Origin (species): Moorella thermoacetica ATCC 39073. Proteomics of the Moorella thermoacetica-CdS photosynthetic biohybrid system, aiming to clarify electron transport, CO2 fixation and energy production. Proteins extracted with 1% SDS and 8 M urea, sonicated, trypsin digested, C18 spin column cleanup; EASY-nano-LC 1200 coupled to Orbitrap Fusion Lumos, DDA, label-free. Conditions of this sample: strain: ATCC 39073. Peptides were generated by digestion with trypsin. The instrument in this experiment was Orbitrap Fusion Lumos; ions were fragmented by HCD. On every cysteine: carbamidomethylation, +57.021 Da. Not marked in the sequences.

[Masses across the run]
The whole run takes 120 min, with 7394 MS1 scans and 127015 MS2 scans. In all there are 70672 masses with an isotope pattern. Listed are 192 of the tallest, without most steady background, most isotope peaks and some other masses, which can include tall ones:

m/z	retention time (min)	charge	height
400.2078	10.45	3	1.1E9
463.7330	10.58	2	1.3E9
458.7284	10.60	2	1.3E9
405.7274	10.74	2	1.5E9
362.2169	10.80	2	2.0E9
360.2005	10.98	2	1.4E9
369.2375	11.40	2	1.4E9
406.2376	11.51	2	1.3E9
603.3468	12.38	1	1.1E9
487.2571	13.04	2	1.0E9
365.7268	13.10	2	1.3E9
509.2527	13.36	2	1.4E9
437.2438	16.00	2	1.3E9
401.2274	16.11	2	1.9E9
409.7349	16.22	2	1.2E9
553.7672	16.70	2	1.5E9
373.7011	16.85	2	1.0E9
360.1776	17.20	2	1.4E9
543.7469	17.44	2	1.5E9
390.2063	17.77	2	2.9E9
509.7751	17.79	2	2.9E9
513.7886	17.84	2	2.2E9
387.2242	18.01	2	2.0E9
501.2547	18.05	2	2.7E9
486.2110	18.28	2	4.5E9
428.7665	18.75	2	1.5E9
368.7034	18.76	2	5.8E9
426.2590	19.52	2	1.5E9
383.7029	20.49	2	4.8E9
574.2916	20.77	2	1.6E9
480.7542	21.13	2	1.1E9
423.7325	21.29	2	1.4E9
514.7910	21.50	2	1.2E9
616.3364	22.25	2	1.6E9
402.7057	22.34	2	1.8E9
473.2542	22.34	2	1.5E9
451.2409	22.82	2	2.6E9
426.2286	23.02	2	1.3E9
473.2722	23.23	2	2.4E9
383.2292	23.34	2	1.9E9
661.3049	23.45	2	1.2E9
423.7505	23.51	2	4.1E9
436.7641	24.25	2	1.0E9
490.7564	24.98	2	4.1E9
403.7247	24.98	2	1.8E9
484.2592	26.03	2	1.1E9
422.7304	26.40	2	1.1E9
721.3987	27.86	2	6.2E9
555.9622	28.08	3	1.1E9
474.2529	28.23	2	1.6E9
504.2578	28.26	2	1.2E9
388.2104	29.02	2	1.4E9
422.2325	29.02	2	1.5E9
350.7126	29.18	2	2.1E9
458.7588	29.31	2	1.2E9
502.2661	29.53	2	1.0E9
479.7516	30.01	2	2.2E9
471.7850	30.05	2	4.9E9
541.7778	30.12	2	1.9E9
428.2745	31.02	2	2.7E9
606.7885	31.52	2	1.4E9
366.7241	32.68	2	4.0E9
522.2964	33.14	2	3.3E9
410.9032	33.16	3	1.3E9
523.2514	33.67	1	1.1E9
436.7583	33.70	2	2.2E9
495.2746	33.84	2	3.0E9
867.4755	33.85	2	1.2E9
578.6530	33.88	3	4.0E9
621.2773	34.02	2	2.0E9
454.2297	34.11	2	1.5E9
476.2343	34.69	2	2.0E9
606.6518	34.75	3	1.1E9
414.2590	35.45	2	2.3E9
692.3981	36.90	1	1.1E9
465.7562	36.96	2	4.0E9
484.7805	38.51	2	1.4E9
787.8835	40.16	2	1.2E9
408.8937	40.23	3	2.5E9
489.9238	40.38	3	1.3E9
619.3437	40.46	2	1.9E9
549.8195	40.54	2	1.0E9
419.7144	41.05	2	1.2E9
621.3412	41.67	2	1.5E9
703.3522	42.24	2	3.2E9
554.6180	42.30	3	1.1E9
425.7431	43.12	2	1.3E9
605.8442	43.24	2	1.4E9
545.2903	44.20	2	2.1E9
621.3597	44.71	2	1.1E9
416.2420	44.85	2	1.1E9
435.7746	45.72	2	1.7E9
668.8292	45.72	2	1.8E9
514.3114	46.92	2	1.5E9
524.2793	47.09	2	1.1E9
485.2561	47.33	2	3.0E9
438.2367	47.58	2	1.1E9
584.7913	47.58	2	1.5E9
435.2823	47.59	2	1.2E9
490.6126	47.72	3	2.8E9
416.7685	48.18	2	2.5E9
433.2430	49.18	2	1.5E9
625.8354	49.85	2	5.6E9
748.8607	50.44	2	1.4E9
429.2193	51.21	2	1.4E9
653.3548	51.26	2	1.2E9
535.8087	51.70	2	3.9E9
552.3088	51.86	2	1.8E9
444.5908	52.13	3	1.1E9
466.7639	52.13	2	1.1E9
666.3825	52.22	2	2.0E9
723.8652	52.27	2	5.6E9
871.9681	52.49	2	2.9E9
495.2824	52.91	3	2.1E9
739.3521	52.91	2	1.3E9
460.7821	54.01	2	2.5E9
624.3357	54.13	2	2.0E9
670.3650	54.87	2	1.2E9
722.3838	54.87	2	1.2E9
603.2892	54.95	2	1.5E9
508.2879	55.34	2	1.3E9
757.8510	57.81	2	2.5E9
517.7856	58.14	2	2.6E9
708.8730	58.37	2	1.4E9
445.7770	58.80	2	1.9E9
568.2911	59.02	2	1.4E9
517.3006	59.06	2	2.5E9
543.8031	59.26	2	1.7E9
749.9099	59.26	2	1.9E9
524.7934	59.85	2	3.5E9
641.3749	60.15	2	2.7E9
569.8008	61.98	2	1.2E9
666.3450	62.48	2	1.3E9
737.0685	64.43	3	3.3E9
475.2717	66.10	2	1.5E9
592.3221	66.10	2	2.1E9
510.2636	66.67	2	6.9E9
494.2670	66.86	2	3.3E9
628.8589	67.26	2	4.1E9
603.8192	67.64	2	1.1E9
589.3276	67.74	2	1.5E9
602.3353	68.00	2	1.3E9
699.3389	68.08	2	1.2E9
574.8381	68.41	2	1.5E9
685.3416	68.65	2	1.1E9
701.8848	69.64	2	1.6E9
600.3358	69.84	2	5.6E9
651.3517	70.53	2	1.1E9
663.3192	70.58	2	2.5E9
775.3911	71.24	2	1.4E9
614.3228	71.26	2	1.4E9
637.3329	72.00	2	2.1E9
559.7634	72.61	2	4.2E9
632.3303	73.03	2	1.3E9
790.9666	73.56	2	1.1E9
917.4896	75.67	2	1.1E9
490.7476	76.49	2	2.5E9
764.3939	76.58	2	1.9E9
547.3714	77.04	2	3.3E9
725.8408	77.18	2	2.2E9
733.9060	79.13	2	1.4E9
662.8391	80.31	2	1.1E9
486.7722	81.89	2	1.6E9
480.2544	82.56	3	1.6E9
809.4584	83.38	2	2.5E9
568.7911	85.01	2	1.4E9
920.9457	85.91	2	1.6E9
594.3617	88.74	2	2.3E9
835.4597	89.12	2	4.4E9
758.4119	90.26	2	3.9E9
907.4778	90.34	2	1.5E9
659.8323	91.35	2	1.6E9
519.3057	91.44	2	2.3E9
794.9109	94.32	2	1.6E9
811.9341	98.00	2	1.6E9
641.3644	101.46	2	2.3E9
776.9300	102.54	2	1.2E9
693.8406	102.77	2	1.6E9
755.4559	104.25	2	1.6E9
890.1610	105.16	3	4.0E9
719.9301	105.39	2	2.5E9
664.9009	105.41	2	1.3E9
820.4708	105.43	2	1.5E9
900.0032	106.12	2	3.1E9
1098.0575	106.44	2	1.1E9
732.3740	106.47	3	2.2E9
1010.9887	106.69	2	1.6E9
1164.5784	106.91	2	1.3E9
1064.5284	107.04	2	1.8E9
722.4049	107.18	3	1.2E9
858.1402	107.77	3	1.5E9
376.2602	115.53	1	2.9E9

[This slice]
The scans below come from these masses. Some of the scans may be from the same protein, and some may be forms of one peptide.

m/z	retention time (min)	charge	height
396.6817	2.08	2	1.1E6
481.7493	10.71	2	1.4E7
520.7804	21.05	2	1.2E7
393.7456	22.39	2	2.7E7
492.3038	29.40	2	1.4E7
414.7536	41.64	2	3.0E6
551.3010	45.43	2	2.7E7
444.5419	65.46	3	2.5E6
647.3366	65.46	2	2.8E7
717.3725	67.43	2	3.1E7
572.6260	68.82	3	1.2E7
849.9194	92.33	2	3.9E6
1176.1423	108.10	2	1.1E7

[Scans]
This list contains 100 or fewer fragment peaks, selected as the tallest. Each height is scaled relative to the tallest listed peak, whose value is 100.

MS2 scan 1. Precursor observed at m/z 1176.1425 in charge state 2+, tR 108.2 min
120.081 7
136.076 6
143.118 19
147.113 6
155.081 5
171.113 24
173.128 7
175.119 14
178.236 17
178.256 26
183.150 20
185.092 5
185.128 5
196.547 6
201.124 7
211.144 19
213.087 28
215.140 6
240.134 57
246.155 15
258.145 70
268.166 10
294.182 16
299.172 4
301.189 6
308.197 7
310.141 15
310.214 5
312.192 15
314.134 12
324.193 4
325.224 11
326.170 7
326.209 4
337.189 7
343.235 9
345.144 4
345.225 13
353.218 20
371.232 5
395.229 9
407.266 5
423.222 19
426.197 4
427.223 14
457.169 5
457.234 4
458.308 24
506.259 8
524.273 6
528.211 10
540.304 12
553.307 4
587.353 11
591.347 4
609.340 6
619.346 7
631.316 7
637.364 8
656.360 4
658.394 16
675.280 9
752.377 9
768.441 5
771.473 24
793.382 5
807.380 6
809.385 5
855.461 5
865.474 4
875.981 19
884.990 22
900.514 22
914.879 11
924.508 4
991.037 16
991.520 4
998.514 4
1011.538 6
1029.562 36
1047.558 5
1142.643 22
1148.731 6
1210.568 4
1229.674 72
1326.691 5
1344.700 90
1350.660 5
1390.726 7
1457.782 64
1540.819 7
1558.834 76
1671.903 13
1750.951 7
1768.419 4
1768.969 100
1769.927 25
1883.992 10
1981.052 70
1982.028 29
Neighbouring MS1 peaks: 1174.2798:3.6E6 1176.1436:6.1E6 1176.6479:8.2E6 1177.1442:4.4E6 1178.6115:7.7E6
Sequences that fit: {"GLSLPDPLTLDSLEELAELVAR": 0.99}
From: DNA polymerase I (polA, Q2RHE8)
Explained peaks: 175.119 -> y1 +R; 246.155 -> y2 +A; 345.225 -> y3 +V; 458.308 -> y4 +L; 587.353 -> y5 +E; 658.394 -> y6 +A; 771.473 -> y7 +L; 900.514 -> y8 +E; 1029.562 -> y9 +E; 1142.643 -> y10 +L; 1229.674 -> y11 +S; 1344.700 -> y12 +D; 1457.782 -> y13 +L; 1558.834 -> y14 +T; 1671.903 -> y15 +L; 1768.969 -> y16 +P; 884.990 -> y16²⁺; 1883.992 -> y17 +D; 1981.052 -> y18 +P; 991.037 -> y18²⁺; 171.113 -> b2 +GL; 258.145 -> b3 +S; 371.232 -> b4 +L; 1011.538 -> y9-H2O; 1326.691 -> y12-H2O; 1540.819 -> y14-H2O; 1750.951 -> y16-H2O; 875.981 -> y16-H2O²⁺; 240.134 -> b3-H2O; 353.218 -> b4-H2O; 143.118 -> a2; 343.235 -> a4; 173.128 -> internal LS-CO; 183.150 -> internal LP-CO; 185.092 -> internal PD-CO; 185.128 -> internal LA; 201.124 -> internal LS; 211.144 -> internal LP; 213.087 -> internal PD; 215.140 -> internal LT; 294.182 -> internal PLT-H2O; 310.141 -> internal PDP; 312.192 -> internal PLT; 326.170 -> internal LPD; 423.222 -> internal LPDP; 524.273 -> internal PDPLT; 540.304 -> internal PLTLD

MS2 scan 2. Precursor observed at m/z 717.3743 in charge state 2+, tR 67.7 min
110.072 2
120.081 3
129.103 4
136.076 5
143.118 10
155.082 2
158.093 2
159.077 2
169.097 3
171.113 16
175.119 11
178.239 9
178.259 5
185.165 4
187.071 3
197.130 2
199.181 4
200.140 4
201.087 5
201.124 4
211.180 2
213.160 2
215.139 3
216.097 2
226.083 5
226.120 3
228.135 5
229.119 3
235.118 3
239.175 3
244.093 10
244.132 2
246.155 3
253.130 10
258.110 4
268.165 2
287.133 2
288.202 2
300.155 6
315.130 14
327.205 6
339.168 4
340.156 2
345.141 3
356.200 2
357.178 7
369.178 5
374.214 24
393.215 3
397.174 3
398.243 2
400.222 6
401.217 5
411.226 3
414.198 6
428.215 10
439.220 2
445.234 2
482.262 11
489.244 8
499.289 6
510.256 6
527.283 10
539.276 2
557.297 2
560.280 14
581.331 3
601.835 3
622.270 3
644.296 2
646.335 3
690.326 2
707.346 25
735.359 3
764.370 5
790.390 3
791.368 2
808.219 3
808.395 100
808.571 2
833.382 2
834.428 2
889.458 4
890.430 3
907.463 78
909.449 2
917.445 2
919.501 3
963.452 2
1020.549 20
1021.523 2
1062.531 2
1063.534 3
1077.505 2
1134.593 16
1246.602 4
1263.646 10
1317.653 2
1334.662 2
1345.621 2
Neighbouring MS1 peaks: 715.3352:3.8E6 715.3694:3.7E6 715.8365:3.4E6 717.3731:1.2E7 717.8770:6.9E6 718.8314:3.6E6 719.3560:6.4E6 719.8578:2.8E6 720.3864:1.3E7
Sequences that fit: {"VAENLVTFADQAR": 0.99}
From: DNA polymerase I (polA, Q2RHE8)
Explained peaks: 175.119 -> y1 +R; 246.155 -> y2 +A; 374.214 -> y3 +Q; 489.244 -> y4 +D; 560.280 -> y5 +A; 707.346 -> y6 +F; 808.395 -> y7 +T; 907.463 -> y8 +V; 1020.549 -> y9 +L; 1134.593 -> y10 +N; 1263.646 -> y11 +E; 1334.662 -> y12 +A; 171.113 -> b2 +VA; 300.155 -> b3 +E; 414.198 -> b4 +N; 527.283 -> b5 +L; 158.093 -> y1-NH3; 690.326 -> y6-NH3; 790.390 -> y7-H2O; 791.368 -> y7-NH3; 889.458 -> y8-H2O; 890.430 -> y8-NH3; 445.234 -> y8-H2O²⁺; 1246.602 -> y11-NH3; 1317.653 -> y12-NH3; 397.174 -> b4-NH3; 510.256 -> b5-NH3; 143.118 -> a2; 499.289 -> a5; 159.077 -> internal AD-CO; 185.165 -> internal LV-CO; 187.071 -> internal AD; 200.140 -> internal NL-CO; 201.087 -> internal AE; 201.124 -> internal VT; 213.160 -> internal LV; 216.097 -> internal EN-CO; 226.083 -> internal EN-H2O; 228.135 -> internal NL; 244.093 -> internal EN; 315.130 -> internal AEN; 327.205 -> internal NLV; 339.168 -> internal ENL-H2O; 357.178 -> internal ENL; 428.215 -> internal AENL; 120.081 -> Imm-F

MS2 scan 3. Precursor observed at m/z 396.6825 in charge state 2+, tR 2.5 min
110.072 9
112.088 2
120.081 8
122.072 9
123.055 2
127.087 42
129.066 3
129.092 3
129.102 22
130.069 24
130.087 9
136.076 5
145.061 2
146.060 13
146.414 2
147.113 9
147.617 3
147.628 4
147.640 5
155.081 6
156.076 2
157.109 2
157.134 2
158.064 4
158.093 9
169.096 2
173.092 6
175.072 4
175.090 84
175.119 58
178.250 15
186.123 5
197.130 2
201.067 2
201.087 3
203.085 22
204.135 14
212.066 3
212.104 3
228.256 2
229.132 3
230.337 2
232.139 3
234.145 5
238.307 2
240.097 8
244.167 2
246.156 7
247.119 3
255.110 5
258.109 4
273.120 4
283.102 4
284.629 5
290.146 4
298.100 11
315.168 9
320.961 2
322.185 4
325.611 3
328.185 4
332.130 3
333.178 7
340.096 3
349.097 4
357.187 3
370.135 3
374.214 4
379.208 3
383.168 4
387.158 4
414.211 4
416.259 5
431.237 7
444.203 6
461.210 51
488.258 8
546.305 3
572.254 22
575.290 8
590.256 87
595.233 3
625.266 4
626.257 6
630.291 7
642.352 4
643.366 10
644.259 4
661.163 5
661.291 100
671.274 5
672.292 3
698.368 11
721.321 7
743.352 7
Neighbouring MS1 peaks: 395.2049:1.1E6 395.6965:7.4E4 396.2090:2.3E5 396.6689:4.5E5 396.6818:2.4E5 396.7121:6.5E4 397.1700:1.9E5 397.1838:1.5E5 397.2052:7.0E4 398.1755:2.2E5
Sequences that fit: {"AMEQEGK": 0.98}
From: DNA polymerase I (polA, Q2RHE8)
Explained peaks: 147.113 -> y1 +K; 204.135 -> y2 +G; 333.178 -> y3 +E; 721.321 -> y6 +MEQ; 203.085 -> b2 +AM; 332.130 -> b3 +E; 129.102 -> y1-H2O; 130.087 -> y1-NH3; 186.123 -> y2-H2O; 315.168 -> y3-H2O; 175.090 -> a2

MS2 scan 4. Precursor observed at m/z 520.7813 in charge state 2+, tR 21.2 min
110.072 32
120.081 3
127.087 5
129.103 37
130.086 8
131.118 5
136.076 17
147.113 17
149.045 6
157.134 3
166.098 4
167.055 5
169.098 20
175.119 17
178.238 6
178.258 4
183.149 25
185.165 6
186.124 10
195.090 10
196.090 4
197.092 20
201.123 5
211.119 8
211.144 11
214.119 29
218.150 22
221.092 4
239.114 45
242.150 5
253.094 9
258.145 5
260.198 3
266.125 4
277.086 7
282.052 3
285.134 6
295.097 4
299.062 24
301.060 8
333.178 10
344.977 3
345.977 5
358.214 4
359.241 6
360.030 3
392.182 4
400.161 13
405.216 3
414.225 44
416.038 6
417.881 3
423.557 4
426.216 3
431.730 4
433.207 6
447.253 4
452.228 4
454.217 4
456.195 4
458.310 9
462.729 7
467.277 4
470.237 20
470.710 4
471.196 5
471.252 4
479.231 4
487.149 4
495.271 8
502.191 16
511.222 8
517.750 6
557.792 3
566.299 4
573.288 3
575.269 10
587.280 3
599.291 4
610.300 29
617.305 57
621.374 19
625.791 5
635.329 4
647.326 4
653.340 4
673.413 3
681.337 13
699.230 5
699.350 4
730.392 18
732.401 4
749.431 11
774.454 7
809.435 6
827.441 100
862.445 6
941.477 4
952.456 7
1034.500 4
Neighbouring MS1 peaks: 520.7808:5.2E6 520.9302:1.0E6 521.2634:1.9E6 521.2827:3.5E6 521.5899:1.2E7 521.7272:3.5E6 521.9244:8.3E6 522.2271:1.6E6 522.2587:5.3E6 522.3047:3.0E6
Sequences that fit: {"VNPIFHDAK": 0.99}
From: DNA polymerase I (polA, Q2RHE8)
Explained peaks: 147.113 -> y1 +K; 218.150 -> y2 +A; 333.178 -> y3 +D; 470.237 -> y4 +H; 617.305 -> y5 +F; 730.392 -> y6 +I; 827.441 -> y7 +P; 414.225 -> y7²⁺; 941.477 -> y8 +N; 214.119 -> b2 +VN; 129.103 -> y1-H2O; 130.086 -> y1-NH3; 201.123 -> y2-NH3; 452.228 -> y4-H2O; 599.291 -> y5-H2O; 809.435 -> y7-H2O; 405.216 -> y7-H2O²⁺; 462.729 -> y8-NH3²⁺; 197.092 -> b2-NH3; 186.124 -> a2; 183.149 -> internal PI-CO; 211.144 -> internal PI; 253.094 -> internal HD; 285.134 -> internal FH; 358.214 -> internal PIF; 400.161 -> internal FHD; 471.196 -> internal FHDA; 495.271 -> internal PIFH; 610.300 -> internal PIFHD; 681.337 -> internal PIFHDA; 110.072 -> Imm-H; 120.081 -> Imm-F
Looks chimeric with: YGAHGTSHQYVALR/3 at m/z 520.59, with 175.119 -> y1; 221.092 -> b2; 359.241 -> y3; 458.310 -> y4; 621.374 -> y5; 749.431 -> y6

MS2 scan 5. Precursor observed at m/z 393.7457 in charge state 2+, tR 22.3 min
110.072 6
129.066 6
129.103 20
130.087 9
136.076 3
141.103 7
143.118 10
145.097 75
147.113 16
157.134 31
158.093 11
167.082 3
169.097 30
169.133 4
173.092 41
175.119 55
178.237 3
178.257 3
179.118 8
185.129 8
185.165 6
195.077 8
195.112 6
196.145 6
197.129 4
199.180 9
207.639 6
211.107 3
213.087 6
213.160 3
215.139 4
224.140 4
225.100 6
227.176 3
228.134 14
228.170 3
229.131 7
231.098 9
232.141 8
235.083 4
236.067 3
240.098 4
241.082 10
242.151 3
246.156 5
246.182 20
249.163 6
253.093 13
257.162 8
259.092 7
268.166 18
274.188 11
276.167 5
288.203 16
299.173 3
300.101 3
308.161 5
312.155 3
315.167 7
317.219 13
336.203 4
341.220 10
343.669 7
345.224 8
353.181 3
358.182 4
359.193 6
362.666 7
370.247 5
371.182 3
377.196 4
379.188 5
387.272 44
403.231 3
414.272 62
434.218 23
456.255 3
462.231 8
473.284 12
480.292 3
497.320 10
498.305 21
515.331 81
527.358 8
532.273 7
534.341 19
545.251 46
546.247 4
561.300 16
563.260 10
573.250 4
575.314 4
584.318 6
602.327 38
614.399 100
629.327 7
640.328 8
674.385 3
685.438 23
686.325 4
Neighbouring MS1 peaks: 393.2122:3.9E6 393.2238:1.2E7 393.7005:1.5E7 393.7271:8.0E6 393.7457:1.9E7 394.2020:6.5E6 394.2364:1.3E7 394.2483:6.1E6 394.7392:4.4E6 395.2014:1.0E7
Sequences that fit: {"TAVQLVR": 0.99}
From: DNA polymerase I (polA, Q2RHE8)
Explained peaks: 175.119 -> y1 +R; 274.188 -> y2 +V; 387.272 -> y3 +L; 515.331 -> y4 +Q; 614.399 -> y5 +V; 685.438 -> y6 +A; 173.092 -> b2 +TA; 158.093 -> y1-NH3; 257.162 -> y2-NH3; 370.247 -> y3-NH3; 497.320 -> y4-H2O; 498.305 -> y4-NH3; 145.097 -> a2; 299.173 -> internal AVQ; 341.220 -> internal VQL

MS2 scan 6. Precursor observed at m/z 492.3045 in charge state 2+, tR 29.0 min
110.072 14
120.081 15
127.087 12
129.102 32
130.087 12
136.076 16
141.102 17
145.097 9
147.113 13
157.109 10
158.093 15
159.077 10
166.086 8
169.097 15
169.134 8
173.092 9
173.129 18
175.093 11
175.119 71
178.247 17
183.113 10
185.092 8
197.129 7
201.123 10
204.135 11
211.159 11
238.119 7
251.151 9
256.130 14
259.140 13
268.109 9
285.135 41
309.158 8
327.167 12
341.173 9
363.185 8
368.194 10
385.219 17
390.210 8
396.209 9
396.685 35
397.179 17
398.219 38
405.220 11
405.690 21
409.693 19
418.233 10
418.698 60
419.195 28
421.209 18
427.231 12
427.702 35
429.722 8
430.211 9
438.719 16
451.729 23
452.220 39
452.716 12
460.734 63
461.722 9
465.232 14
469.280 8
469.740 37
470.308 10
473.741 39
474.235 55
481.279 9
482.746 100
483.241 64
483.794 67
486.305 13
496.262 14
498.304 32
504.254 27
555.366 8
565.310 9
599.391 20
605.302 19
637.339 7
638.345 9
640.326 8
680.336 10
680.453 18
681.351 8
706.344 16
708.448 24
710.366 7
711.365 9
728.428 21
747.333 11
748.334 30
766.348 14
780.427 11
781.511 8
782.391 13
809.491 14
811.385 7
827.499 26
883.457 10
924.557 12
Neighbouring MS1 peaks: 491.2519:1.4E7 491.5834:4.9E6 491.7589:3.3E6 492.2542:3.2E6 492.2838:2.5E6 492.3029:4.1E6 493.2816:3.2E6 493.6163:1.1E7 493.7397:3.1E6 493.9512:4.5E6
Sequences that fit: {"RVELPLTR": 0.99}
From: DNA polymerase I (polA, Q2RHE8)
Explained peaks: 175.119 -> y1 +R; 486.305 -> y4 +PLT; 599.391 -> y5 +L; 728.428 -> y6 +E; 827.499 -> y7 +V; 385.219 -> b3 +RVE; 498.304 -> b4 +L; 708.448 -> b6 +PL; 809.491 -> b7 +T; 157.109 -> y1-H2O; 158.093 -> y1-NH3; 259.140 -> y2-NH3; 469.280 -> y4-NH3; 368.194 -> b3-NH3; 481.279 -> b4-NH3; 470.308 -> a4; 483.794 -> precursor-NH3²⁺
Looks chimeric with: FHLPAAETTNNTR/3 at m/z 491.25, with 285.135 -> b2; 390.210 -> y3; 398.219 -> b3; 504.254 -> y4; 605.302 -> y5; 706.344 -> y6

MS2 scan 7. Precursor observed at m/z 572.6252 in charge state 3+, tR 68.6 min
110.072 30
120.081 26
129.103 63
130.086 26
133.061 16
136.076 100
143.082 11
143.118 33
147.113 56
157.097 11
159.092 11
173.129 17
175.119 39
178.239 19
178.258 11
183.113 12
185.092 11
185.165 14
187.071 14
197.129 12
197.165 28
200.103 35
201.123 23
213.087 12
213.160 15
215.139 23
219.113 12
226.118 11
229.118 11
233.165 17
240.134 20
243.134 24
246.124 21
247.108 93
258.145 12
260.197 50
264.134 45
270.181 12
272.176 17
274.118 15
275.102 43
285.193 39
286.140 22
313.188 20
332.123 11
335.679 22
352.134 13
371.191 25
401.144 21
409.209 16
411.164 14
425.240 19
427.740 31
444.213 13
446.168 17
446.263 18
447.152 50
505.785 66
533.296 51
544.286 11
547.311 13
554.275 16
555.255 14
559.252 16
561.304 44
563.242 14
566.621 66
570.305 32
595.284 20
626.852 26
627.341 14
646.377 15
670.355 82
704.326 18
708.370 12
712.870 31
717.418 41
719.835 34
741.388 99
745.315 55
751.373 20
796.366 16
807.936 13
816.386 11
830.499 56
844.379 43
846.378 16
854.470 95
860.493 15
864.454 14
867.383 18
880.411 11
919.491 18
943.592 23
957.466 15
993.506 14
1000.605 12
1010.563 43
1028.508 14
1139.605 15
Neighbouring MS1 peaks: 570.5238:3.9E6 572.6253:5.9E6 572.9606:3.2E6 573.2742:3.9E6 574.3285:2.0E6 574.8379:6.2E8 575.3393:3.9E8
Sequences that fit: {"QYGDLEGVLAHSGEIK": 0.99}
From: DNA polymerase I (polA, Q2RHE8)
Explained peaks: 147.113 -> y1 +K; 260.197 -> y2 +I; 446.263 -> y4 +GE; 533.296 -> y5 +S; 670.355 -> y6 +H; 335.679 -> y6²⁺; 741.388 -> y7 +A; 854.470 -> y8 +L; 427.740 -> y8²⁺; 1010.563 -> y10 +GV; 505.785 -> y10²⁺; 1139.605 -> y11 +E; 570.305 -> y11²⁺; 626.852 -> y12²⁺ +L; 712.870 -> y14²⁺ +GD; 129.103 -> y1-H2O; 130.086 -> y1-NH3; 258.145 -> y5-H2O²⁺; 561.304 -> y11-H2O²⁺; 274.118 -> b2-H2O; 275.102 -> b2-NH3; 332.123 -> b3-NH3; 446.168 -> b4-H2O; 447.152 -> b4-NH3; 559.252 -> b5-H2O; 745.315 -> b7-H2O; 844.379 -> b8-H2O; 957.466 -> b9-H2O; 1028.508 -> b10-H2O; 719.835 -> b14-H2O²⁺; 264.134 -> a2; 566.621 -> precursor-H2O³⁺; 157.097 -> internal GV; 185.165 -> internal VL-CO; 187.071 -> internal EG; 201.123 -> internal DL-CO; 213.160 -> internal VL; 215.139 -> internal LE-CO; 229.118 -> internal DL; 243.134 -> internal LE; 270.181 -> internal GVL; 286.140 -> internal GDL; 411.164 -> internal HSGE; 110.072 -> Imm-H; 136.076 -> Imm-Y
Looks chimeric with: AAGIIAVADTLK/2 at m/z 571.84, with 143.082 -> b2; 200.103 -> b3; 313.188 -> b4; 547.311 -> y5; 646.377 -> y6; 717.418 -> y7; 830.499 -> y8; 1000.605 -> y10

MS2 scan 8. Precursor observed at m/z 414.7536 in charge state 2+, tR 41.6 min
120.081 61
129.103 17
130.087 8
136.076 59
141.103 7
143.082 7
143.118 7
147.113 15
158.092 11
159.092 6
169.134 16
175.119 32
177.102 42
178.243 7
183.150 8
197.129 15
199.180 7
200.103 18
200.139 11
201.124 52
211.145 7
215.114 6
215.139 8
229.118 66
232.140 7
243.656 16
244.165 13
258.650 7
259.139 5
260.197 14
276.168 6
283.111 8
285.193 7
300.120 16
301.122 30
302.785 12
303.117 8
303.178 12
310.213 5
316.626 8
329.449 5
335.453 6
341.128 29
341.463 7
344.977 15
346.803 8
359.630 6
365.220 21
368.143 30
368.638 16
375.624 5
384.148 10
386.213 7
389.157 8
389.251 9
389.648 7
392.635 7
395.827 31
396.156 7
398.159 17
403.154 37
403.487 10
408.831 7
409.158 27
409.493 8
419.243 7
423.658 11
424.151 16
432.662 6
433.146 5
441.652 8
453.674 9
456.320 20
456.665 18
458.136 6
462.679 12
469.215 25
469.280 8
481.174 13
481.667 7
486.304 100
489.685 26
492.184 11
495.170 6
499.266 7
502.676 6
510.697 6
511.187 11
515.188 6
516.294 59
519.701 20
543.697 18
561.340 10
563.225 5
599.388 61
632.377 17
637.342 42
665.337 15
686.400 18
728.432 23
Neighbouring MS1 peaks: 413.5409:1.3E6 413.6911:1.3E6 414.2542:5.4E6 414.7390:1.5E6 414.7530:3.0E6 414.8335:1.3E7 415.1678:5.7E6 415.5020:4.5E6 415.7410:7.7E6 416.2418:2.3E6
Sequences that fit: {"VELPLTR picked at isotope +1": 0.99}
From: DNA polymerase I (polA, Q2RHE8)
Explained peaks: 175.119 -> y1 +R; 276.168 -> y2 +T; 389.251 -> y3 +L; 486.304 -> y4 +P; 243.656 -> y4²⁺; 599.388 -> y5 +L; 728.432 -> y6 +E; 229.118 -> b2 +VE; 158.092 -> y1-NH3; 259.139 -> y2-NH3; 469.280 -> y4-NH3; 201.124 -> a2

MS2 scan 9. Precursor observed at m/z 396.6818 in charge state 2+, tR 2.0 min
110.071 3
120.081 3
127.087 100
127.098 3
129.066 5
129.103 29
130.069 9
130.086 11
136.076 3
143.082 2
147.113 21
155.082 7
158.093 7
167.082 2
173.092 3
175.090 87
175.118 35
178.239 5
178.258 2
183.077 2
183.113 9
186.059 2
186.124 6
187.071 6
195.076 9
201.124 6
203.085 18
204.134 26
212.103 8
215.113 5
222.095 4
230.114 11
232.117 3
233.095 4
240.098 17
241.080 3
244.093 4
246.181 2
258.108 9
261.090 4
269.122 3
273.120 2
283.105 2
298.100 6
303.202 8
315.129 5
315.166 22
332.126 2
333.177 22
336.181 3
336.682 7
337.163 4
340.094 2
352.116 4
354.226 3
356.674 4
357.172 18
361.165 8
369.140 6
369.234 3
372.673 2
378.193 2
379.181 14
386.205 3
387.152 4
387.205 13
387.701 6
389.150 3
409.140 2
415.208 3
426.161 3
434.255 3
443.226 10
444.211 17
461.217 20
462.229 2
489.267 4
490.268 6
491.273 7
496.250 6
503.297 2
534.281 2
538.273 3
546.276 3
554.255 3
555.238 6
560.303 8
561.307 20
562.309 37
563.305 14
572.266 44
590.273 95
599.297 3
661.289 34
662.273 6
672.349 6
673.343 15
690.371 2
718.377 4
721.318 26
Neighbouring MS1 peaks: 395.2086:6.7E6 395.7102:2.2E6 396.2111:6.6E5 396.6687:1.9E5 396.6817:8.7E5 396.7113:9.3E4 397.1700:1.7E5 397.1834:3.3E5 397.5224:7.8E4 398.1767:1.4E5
The same precursor as scan 3 and at about the same time. The peaks in common include scan 3's b2, b3, y1, y2, y3 and y6.
Sequences that fit: {"AMEQEGK": 0.99}
From: DNA polymerase I (polA, Q2RHE8)
Explained peaks: 147.113 -> y1 +K; 204.134 -> y2 +G; 333.177 -> y3 +E; 590.273 -> y5 +EQ; 721.318 -> y6 +M; 361.165 -> y6²⁺; 203.085 -> b2 +AM; 332.126 -> b3 +E; 129.103 -> y1-H2O; 130.086 -> y1-NH3; 186.124 -> y2-H2O; 315.166 -> y3-H2O; 443.226 -> y4-H2O; 444.211 -> y4-NH3; 572.266 -> y5-H2O; 175.090 -> a2; 315.129 -> internal QEG; 369.140 -> internal EQE-H2O; 387.152 -> internal EQE; 389.150 -> internal MEQ

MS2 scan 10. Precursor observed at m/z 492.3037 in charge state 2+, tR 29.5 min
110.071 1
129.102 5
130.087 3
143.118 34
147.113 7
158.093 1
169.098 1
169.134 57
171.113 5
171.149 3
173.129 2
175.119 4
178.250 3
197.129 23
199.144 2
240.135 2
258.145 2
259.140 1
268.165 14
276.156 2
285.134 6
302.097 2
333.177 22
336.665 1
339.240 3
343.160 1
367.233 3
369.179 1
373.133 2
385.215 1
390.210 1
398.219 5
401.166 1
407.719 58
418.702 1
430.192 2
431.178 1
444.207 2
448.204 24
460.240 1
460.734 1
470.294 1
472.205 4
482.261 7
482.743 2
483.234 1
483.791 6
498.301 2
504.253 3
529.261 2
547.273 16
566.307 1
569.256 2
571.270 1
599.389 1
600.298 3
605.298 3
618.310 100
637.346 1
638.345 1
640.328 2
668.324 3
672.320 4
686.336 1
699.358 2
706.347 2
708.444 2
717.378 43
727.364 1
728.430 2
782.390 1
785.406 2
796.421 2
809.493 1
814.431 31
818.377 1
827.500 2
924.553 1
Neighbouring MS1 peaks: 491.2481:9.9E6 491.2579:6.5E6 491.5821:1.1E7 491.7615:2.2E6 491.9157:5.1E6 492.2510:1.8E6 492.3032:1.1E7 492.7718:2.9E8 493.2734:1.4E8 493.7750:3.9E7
The same precursor as scan 6 and at about the same time. Recurring here: that scan's b3, b4, b6, b7, y1, y5, y6 and y7.
Sequences that fit: {"RVELPLTR": 0.90}
From: DNA polymerase I (polA, Q2RHE8)
Explained peaks: 175.119 -> y1 +R; 599.389 -> y5; 728.430 -> y6 +E; 827.500 -> y7 +V; 385.215 -> b3 +RVE; 498.301 -> b4 +L; 708.444 -> b6 +PL; 809.493 -> b7 +T; 158.093 -> y1-NH3; 259.140 -> y2-NH3; 483.791 -> precursor-NH3²⁺
Looks chimeric with: GIPVAVDGEK/2 at m/z 492.77, with 147.113 -> y1; 171.113 -> b2; 268.165 -> b3; 276.156 -> y2; 333.177 -> y3; 367.233 -> b4; 448.204 -> y4; 547.273 -> y5; 618.310 -> y6; 717.378 -> y7; 814.431 -> y8

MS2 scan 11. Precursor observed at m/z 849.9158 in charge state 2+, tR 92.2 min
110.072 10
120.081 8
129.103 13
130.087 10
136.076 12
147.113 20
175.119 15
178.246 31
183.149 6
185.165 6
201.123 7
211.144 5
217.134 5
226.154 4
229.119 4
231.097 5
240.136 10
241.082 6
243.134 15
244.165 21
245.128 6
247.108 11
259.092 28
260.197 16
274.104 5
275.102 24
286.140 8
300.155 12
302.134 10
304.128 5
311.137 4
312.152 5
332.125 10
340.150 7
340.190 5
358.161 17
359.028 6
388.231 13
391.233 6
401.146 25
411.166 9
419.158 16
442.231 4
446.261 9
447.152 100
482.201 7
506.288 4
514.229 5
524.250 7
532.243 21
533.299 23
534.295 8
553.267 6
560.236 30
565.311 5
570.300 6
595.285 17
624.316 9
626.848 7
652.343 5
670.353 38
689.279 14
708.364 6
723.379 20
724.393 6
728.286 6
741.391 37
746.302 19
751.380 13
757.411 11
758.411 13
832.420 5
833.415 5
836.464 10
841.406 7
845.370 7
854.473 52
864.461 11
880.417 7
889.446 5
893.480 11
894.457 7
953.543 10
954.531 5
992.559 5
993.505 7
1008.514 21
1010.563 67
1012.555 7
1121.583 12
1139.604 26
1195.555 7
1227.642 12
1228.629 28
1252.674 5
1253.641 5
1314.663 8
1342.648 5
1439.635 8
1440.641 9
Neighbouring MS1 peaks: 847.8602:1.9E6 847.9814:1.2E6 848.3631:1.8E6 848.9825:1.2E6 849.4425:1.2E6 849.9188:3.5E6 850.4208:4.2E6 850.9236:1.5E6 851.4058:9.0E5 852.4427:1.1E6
Against scan 7, this peptide measures about 17.04 Da lighter. The peaks in common include scan 7's y5, y6, y7, y8, y10, y11, y11²⁺ and y12²⁺.
Sequences that fit: {"(-17.03)-QYGDLEGVLAHSGEIK": 0.90}
From: DNA polymerase I (polA, Q2RHE8)
Explained peaks: 147.113 -> y1 +K; 260.197 -> y2 +I; 446.261 -> y4 +GE; 533.299 -> y5 +S; 670.353 -> y6 +H; 741.391 -> y7 +A; 854.473 -> y8 +L; 953.543 -> y9 +V; 1010.563 -> y10 +G; 1139.604 -> y11 +E; 570.300 -> y11²⁺; 626.848 -> y12²⁺ +L; 275.102 -> b2 +(-17.03)-QY; 332.125 -> b3 +G; 447.152 -> b4 +D; 560.236 -> b5 +L; 689.279 -> b6 +E; 746.302 -> b7 +G; 845.370 -> b8 +V; 1439.635 -> b14; 129.103 -> y1-H2O; 130.087 -> y1-NH3; 652.343 -> y6-H2O; 723.379 -> y7-H2O; 836.464 -> y8-H2O; 992.559 -> y10-H2O; 728.286 -> b7-H2O; 247.108 -> a2; 304.128 -> a3; 419.158 -> a4; 532.243 -> a5; 841.406 -> precursor-NH3²⁺; 201.123 -> internal DL-CO; 229.119 -> internal DL; 243.134 -> internal LE; 274.104 -> internal SGE; 286.140 -> internal GDL; 300.155 -> internal LEG; 340.150 -> internal DLE-H2O; 358.161 -> internal DLE; 110.072 -> Imm-H; 136.076 -> Imm-Y; 1440.641 -> b14+i

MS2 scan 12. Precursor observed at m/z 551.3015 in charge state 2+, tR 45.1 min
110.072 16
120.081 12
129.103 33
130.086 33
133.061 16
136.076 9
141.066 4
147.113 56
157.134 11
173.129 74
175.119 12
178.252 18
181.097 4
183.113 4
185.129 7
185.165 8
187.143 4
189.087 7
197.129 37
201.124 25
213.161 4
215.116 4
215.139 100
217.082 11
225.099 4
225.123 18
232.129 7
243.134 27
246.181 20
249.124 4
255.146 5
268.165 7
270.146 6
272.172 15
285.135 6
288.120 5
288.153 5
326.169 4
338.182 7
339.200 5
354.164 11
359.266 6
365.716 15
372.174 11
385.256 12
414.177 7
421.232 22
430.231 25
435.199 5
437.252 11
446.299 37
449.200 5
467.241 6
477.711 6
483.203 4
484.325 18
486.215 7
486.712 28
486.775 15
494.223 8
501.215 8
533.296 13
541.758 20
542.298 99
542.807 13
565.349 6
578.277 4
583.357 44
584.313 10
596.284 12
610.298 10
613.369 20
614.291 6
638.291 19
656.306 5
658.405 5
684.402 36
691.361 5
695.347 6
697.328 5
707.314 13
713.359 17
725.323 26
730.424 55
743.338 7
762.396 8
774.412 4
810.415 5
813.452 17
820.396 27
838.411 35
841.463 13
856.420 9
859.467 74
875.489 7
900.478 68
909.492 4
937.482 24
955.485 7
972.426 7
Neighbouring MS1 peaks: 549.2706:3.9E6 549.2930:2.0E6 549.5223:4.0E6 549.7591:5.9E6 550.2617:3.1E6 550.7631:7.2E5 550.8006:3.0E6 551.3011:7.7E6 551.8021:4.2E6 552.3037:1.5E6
Sequences that fit: {"ELEFHSLVK": 0.99}
From: DNA polymerase I (polA, Q2RHE8)
Explained peaks: 147.113 -> y1 +K; 246.181 -> y2 +V; 359.266 -> y3 +L; 446.299 -> y4 +S; 583.357 -> y5 +H; 730.424 -> y6 +F; 365.716 -> y6²⁺; 859.467 -> y7 +E; 486.775 -> y8²⁺ +L; 243.134 -> b2 +EL; 372.174 -> b3 +E; 656.306 -> b5 +FH; 743.338 -> b6 +S; 856.420 -> b7 +L; 955.485 -> b8 +V; 129.103 -> y1-H2O; 130.086 -> y1-NH3; 565.349 -> y5-H2O; 841.463 -> y7-H2O; 421.232 -> y7-H2O²⁺; 225.123 -> b2-H2O; 354.164 -> b3-H2O; 638.291 -> b5-H2O; 725.323 -> b6-H2O; 838.411 -> b7-H2O; 937.482 -> b8-H2O; 215.139 -> a2; 542.298 -> precursor-H2O²⁺; 173.129 -> internal SL-CO; 183.113 -> internal SL-H2O; 185.165 -> internal LV-CO; 201.124 -> internal SL; 213.161 -> internal LV; 225.099 -> internal HS; 285.135 -> internal FH; 338.182 -> internal HSL; 414.177 -> internal EFH; 437.252 -> internal HSLV; 110.072 -> Imm-H; 120.081 -> Imm-F

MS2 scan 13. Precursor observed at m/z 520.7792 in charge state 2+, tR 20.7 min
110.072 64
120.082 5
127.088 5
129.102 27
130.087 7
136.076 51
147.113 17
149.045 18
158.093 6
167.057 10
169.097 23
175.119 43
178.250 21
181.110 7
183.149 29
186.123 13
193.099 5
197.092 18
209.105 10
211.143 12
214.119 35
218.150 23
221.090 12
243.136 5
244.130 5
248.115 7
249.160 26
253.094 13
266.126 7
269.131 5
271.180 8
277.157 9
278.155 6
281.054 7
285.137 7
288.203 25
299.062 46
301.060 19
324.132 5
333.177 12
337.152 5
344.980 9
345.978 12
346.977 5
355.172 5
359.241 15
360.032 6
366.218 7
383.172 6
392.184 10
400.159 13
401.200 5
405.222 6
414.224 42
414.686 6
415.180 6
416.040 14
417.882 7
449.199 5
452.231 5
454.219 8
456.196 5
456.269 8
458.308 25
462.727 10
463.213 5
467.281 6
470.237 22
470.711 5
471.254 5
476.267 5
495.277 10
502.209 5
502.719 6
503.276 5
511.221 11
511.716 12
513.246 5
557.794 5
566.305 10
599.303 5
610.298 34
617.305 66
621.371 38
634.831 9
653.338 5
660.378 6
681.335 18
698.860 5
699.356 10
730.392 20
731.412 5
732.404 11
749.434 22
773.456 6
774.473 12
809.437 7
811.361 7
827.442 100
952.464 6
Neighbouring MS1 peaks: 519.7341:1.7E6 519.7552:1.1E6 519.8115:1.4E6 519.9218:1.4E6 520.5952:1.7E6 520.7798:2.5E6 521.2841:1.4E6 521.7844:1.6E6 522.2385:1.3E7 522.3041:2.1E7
Same precursor as scan 4 and at about the same time. Recurring here: that scan's y1, y2, y3, y4, y5, y6, y7 and y7²⁺.
Sequences that fit: {"VNPIFHDAK": 0.99}
From: DNA polymerase I (polA, Q2RHE8)
Explained peaks: 147.113 -> y1 +K; 218.150 -> y2 +A; 333.177 -> y3 +D; 470.237 -> y4 +H; 617.305 -> y5 +F; 730.392 -> y6 +I; 827.442 -> y7 +P; 414.224 -> y7²⁺; 214.119 -> b2 +VN; 129.102 -> y1-H2O; 130.087 -> y1-NH3; 452.231 -> y4-H2O; 809.437 -> y7-H2O; 405.222 -> y7-H2O²⁺; 197.092 -> b2-NH3; 186.123 -> a2; 324.132 -> internal HDA; 513.246 -> internal IFHD; 610.298 -> internal PIFHD; 681.335 -> internal PIFHDA; 110.072 -> Imm-H; 120.082 -> Imm-F
Looks chimeric with: YGAHGTSHQYVALR/3 at m/z 520.60, with 175.119 -> y1; 221.090 -> b2; 288.203 -> y2; 359.241 -> y3; 458.308 -> y4; 621.371 -> y5; 749.434 -> y6

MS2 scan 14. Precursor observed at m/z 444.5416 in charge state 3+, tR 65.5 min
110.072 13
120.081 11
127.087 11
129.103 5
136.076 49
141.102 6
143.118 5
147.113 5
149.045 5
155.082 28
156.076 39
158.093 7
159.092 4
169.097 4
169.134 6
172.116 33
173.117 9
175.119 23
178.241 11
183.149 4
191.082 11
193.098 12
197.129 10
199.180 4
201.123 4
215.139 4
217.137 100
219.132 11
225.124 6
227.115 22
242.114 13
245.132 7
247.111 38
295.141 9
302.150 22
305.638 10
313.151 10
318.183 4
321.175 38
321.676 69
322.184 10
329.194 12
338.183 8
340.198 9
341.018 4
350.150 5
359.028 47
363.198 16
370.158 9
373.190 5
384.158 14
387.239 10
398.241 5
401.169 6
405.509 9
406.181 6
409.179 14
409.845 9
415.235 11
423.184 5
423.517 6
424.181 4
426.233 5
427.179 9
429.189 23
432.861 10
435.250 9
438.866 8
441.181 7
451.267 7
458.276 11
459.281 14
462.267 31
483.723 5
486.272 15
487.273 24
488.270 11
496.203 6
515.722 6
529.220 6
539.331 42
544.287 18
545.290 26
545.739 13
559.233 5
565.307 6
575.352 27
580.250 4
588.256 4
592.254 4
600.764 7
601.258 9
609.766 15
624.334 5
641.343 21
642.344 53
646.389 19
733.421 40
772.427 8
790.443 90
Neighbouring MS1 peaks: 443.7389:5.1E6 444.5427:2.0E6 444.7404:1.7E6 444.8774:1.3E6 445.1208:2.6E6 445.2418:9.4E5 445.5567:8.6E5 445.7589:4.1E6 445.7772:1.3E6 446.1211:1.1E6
Sequences that fit: {"LQVAGMENLYR + a calcium ion in place of two protons (+37.947 Da) (site open)": 0.40}
From: DNA polymerase I (polA, Q2RHE8), if the peptide is right
Explained peaks: 175.119 -> y1 +R; 338.183 -> y2 +Y; 451.267 -> y3 +L; 565.307 -> y4 +N; 496.203 -> y8²⁺; 545.739 -> y9²⁺ +V; 609.766 -> y10²⁺ +Q; 158.093 -> y1-NH3; 600.764 -> y10-H2O²⁺; 601.258 -> y10-NH3²⁺; 225.124 -> b2-NH3; 438.866 -> precursor-NH3³⁺; 136.076 -> Imm-Y

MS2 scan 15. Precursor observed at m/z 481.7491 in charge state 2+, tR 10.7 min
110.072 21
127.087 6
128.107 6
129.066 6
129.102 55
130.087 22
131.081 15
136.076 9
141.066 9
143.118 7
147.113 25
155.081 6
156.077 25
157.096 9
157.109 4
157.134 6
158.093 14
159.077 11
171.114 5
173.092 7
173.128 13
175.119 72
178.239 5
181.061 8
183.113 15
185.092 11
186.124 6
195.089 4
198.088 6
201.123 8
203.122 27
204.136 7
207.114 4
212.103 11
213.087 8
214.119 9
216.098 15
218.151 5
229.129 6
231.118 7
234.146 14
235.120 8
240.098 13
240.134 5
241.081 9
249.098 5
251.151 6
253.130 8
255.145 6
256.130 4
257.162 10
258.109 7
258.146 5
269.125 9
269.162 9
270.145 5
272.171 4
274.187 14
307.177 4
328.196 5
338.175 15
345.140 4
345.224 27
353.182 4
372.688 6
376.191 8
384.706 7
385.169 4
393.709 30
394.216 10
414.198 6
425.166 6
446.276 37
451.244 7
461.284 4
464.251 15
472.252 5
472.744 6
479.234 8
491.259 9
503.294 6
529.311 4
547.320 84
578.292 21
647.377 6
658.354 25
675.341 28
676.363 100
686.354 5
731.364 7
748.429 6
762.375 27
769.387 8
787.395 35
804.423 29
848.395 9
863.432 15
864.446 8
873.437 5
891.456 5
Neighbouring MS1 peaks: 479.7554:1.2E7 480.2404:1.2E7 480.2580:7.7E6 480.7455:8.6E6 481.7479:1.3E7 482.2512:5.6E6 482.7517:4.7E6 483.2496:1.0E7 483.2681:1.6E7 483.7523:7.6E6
Sequences that fit: {"ASQETTAVR": 0.99}
From: DNA polymerase I (polA, Q2RHE8)
Explained peaks: 175.119 -> y1 +R; 274.187 -> y2 +V; 345.224 -> y3 +A; 446.276 -> y4 +T; 547.320 -> y5 +T; 676.363 -> y6 +E; 804.423 -> y7 +Q; 891.456 -> y8 +S; 159.077 -> b2 +AS; 157.109 -> y1-H2O; 158.093 -> y1-NH3; 257.162 -> y2-NH3; 328.196 -> y3-NH3; 529.311 -> y5-H2O; 658.354 -> y6-H2O; 787.395 -> y7-NH3; 393.709 -> y7-H2O²⁺; 873.437 -> y8-H2O; 141.066 -> b2-H2O; 269.125 -> b3-H2O; 131.081 -> a2; 472.744 -> precursor-H2O²⁺; 143.118 -> internal AV-CO; 155.081 -> internal TA-H2O; 171.114 -> internal AV; 173.092 -> internal TA; 198.088 -> internal SQ-H2O; 216.098 -> internal SQ; 240.098 -> internal QE-H2O; 258.109 -> internal QE; 345.140 -> internal SQE

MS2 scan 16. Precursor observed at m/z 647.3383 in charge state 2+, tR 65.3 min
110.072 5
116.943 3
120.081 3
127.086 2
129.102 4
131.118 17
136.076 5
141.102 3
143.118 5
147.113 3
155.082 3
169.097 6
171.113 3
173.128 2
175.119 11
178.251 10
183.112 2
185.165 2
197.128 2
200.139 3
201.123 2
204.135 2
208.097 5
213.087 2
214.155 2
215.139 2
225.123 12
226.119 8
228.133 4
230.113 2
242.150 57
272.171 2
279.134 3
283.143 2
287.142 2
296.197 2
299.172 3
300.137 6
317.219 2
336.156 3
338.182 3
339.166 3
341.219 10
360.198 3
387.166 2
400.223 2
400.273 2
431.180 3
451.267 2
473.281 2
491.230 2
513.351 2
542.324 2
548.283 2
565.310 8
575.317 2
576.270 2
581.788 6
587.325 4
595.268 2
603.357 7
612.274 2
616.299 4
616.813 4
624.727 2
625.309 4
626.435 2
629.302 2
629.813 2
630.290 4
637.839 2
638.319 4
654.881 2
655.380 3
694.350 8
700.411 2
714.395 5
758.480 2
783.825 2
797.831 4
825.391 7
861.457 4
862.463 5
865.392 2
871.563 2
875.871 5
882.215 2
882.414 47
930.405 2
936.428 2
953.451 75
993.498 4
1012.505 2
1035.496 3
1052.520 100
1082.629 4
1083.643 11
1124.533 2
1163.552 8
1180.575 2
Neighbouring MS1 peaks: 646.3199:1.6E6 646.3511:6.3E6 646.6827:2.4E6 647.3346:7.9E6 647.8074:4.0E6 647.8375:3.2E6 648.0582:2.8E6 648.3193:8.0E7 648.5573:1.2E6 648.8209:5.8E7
Sequences that fit: {"LQVAGMENLYR": 0.99}
From: DNA polymerase I (polA, Q2RHE8)
Explained peaks: 175.119 -> y1 +R; 338.182 -> y2 +Y; 451.267 -> y3 +L; 565.310 -> y4 +N; 694.350 -> y5 +E; 825.391 -> y6 +M; 882.414 -> y7 +G; 953.451 -> y8 +A; 1052.520 -> y9 +V; 1180.575 -> y10 +Q; 242.150 -> b2 +LQ; 341.219 -> b3 +V; 548.283 -> y4-NH3; 339.166 -> y5-NH3²⁺; 865.392 -> y7-NH3; 936.428 -> y8-NH3; 1035.496 -> y9-NH3; 1163.552 -> y10-NH3; 581.788 -> y10-H2O²⁺; 225.123 -> b2-NH3; 214.155 -> a2; 143.118 -> internal VA-CO; 171.113 -> internal VA; 200.139 -> internal QV-CO; 228.133 -> internal QV; 299.172 -> internal QVA; 136.076 -> Imm-Y

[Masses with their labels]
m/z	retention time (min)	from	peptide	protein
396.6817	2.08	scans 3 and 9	AMEQEGK	polA
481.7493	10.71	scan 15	ASQETTAVR	polA
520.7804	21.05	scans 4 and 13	VNPIFHDAK	polA
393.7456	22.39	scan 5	TAVQLVR	polA
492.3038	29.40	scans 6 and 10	RVELPLTR	polA
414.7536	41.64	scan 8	VELPLTR picked at isotope +1	polA
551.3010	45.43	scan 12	ELEFHSLVK	polA
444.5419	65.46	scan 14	LQVAGMENLYR, carrying a calcium ion in place of two protons (+37.947 Da) at an undetermined site (only a guess)	polA, if the peptide is right
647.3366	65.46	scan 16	LQVAGMENLYR	polA
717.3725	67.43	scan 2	VAENLVTFADQAR	polA
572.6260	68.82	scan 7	QYGDLEGVLAHSGEIK	polA
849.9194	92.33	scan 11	(-17.03)-QYGDLEGVLAHSGEIK	polA
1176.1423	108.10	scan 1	GLSLPDPLTLDSLEELAELVAR	polA

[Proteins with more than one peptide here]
- Scans 1, 2, 3, 4, 5, 6, 7, 8, 9, 10, 11, 12, 13, 15 and 16: 11 peptides of DNA polymerase I (polA, Q2RHE8). These scans cover residues 203-225, 229-241, 278-286, 291-297, 299-329, 386-394 and 470-488 of its 885 residues. Scan 14 may belong here too.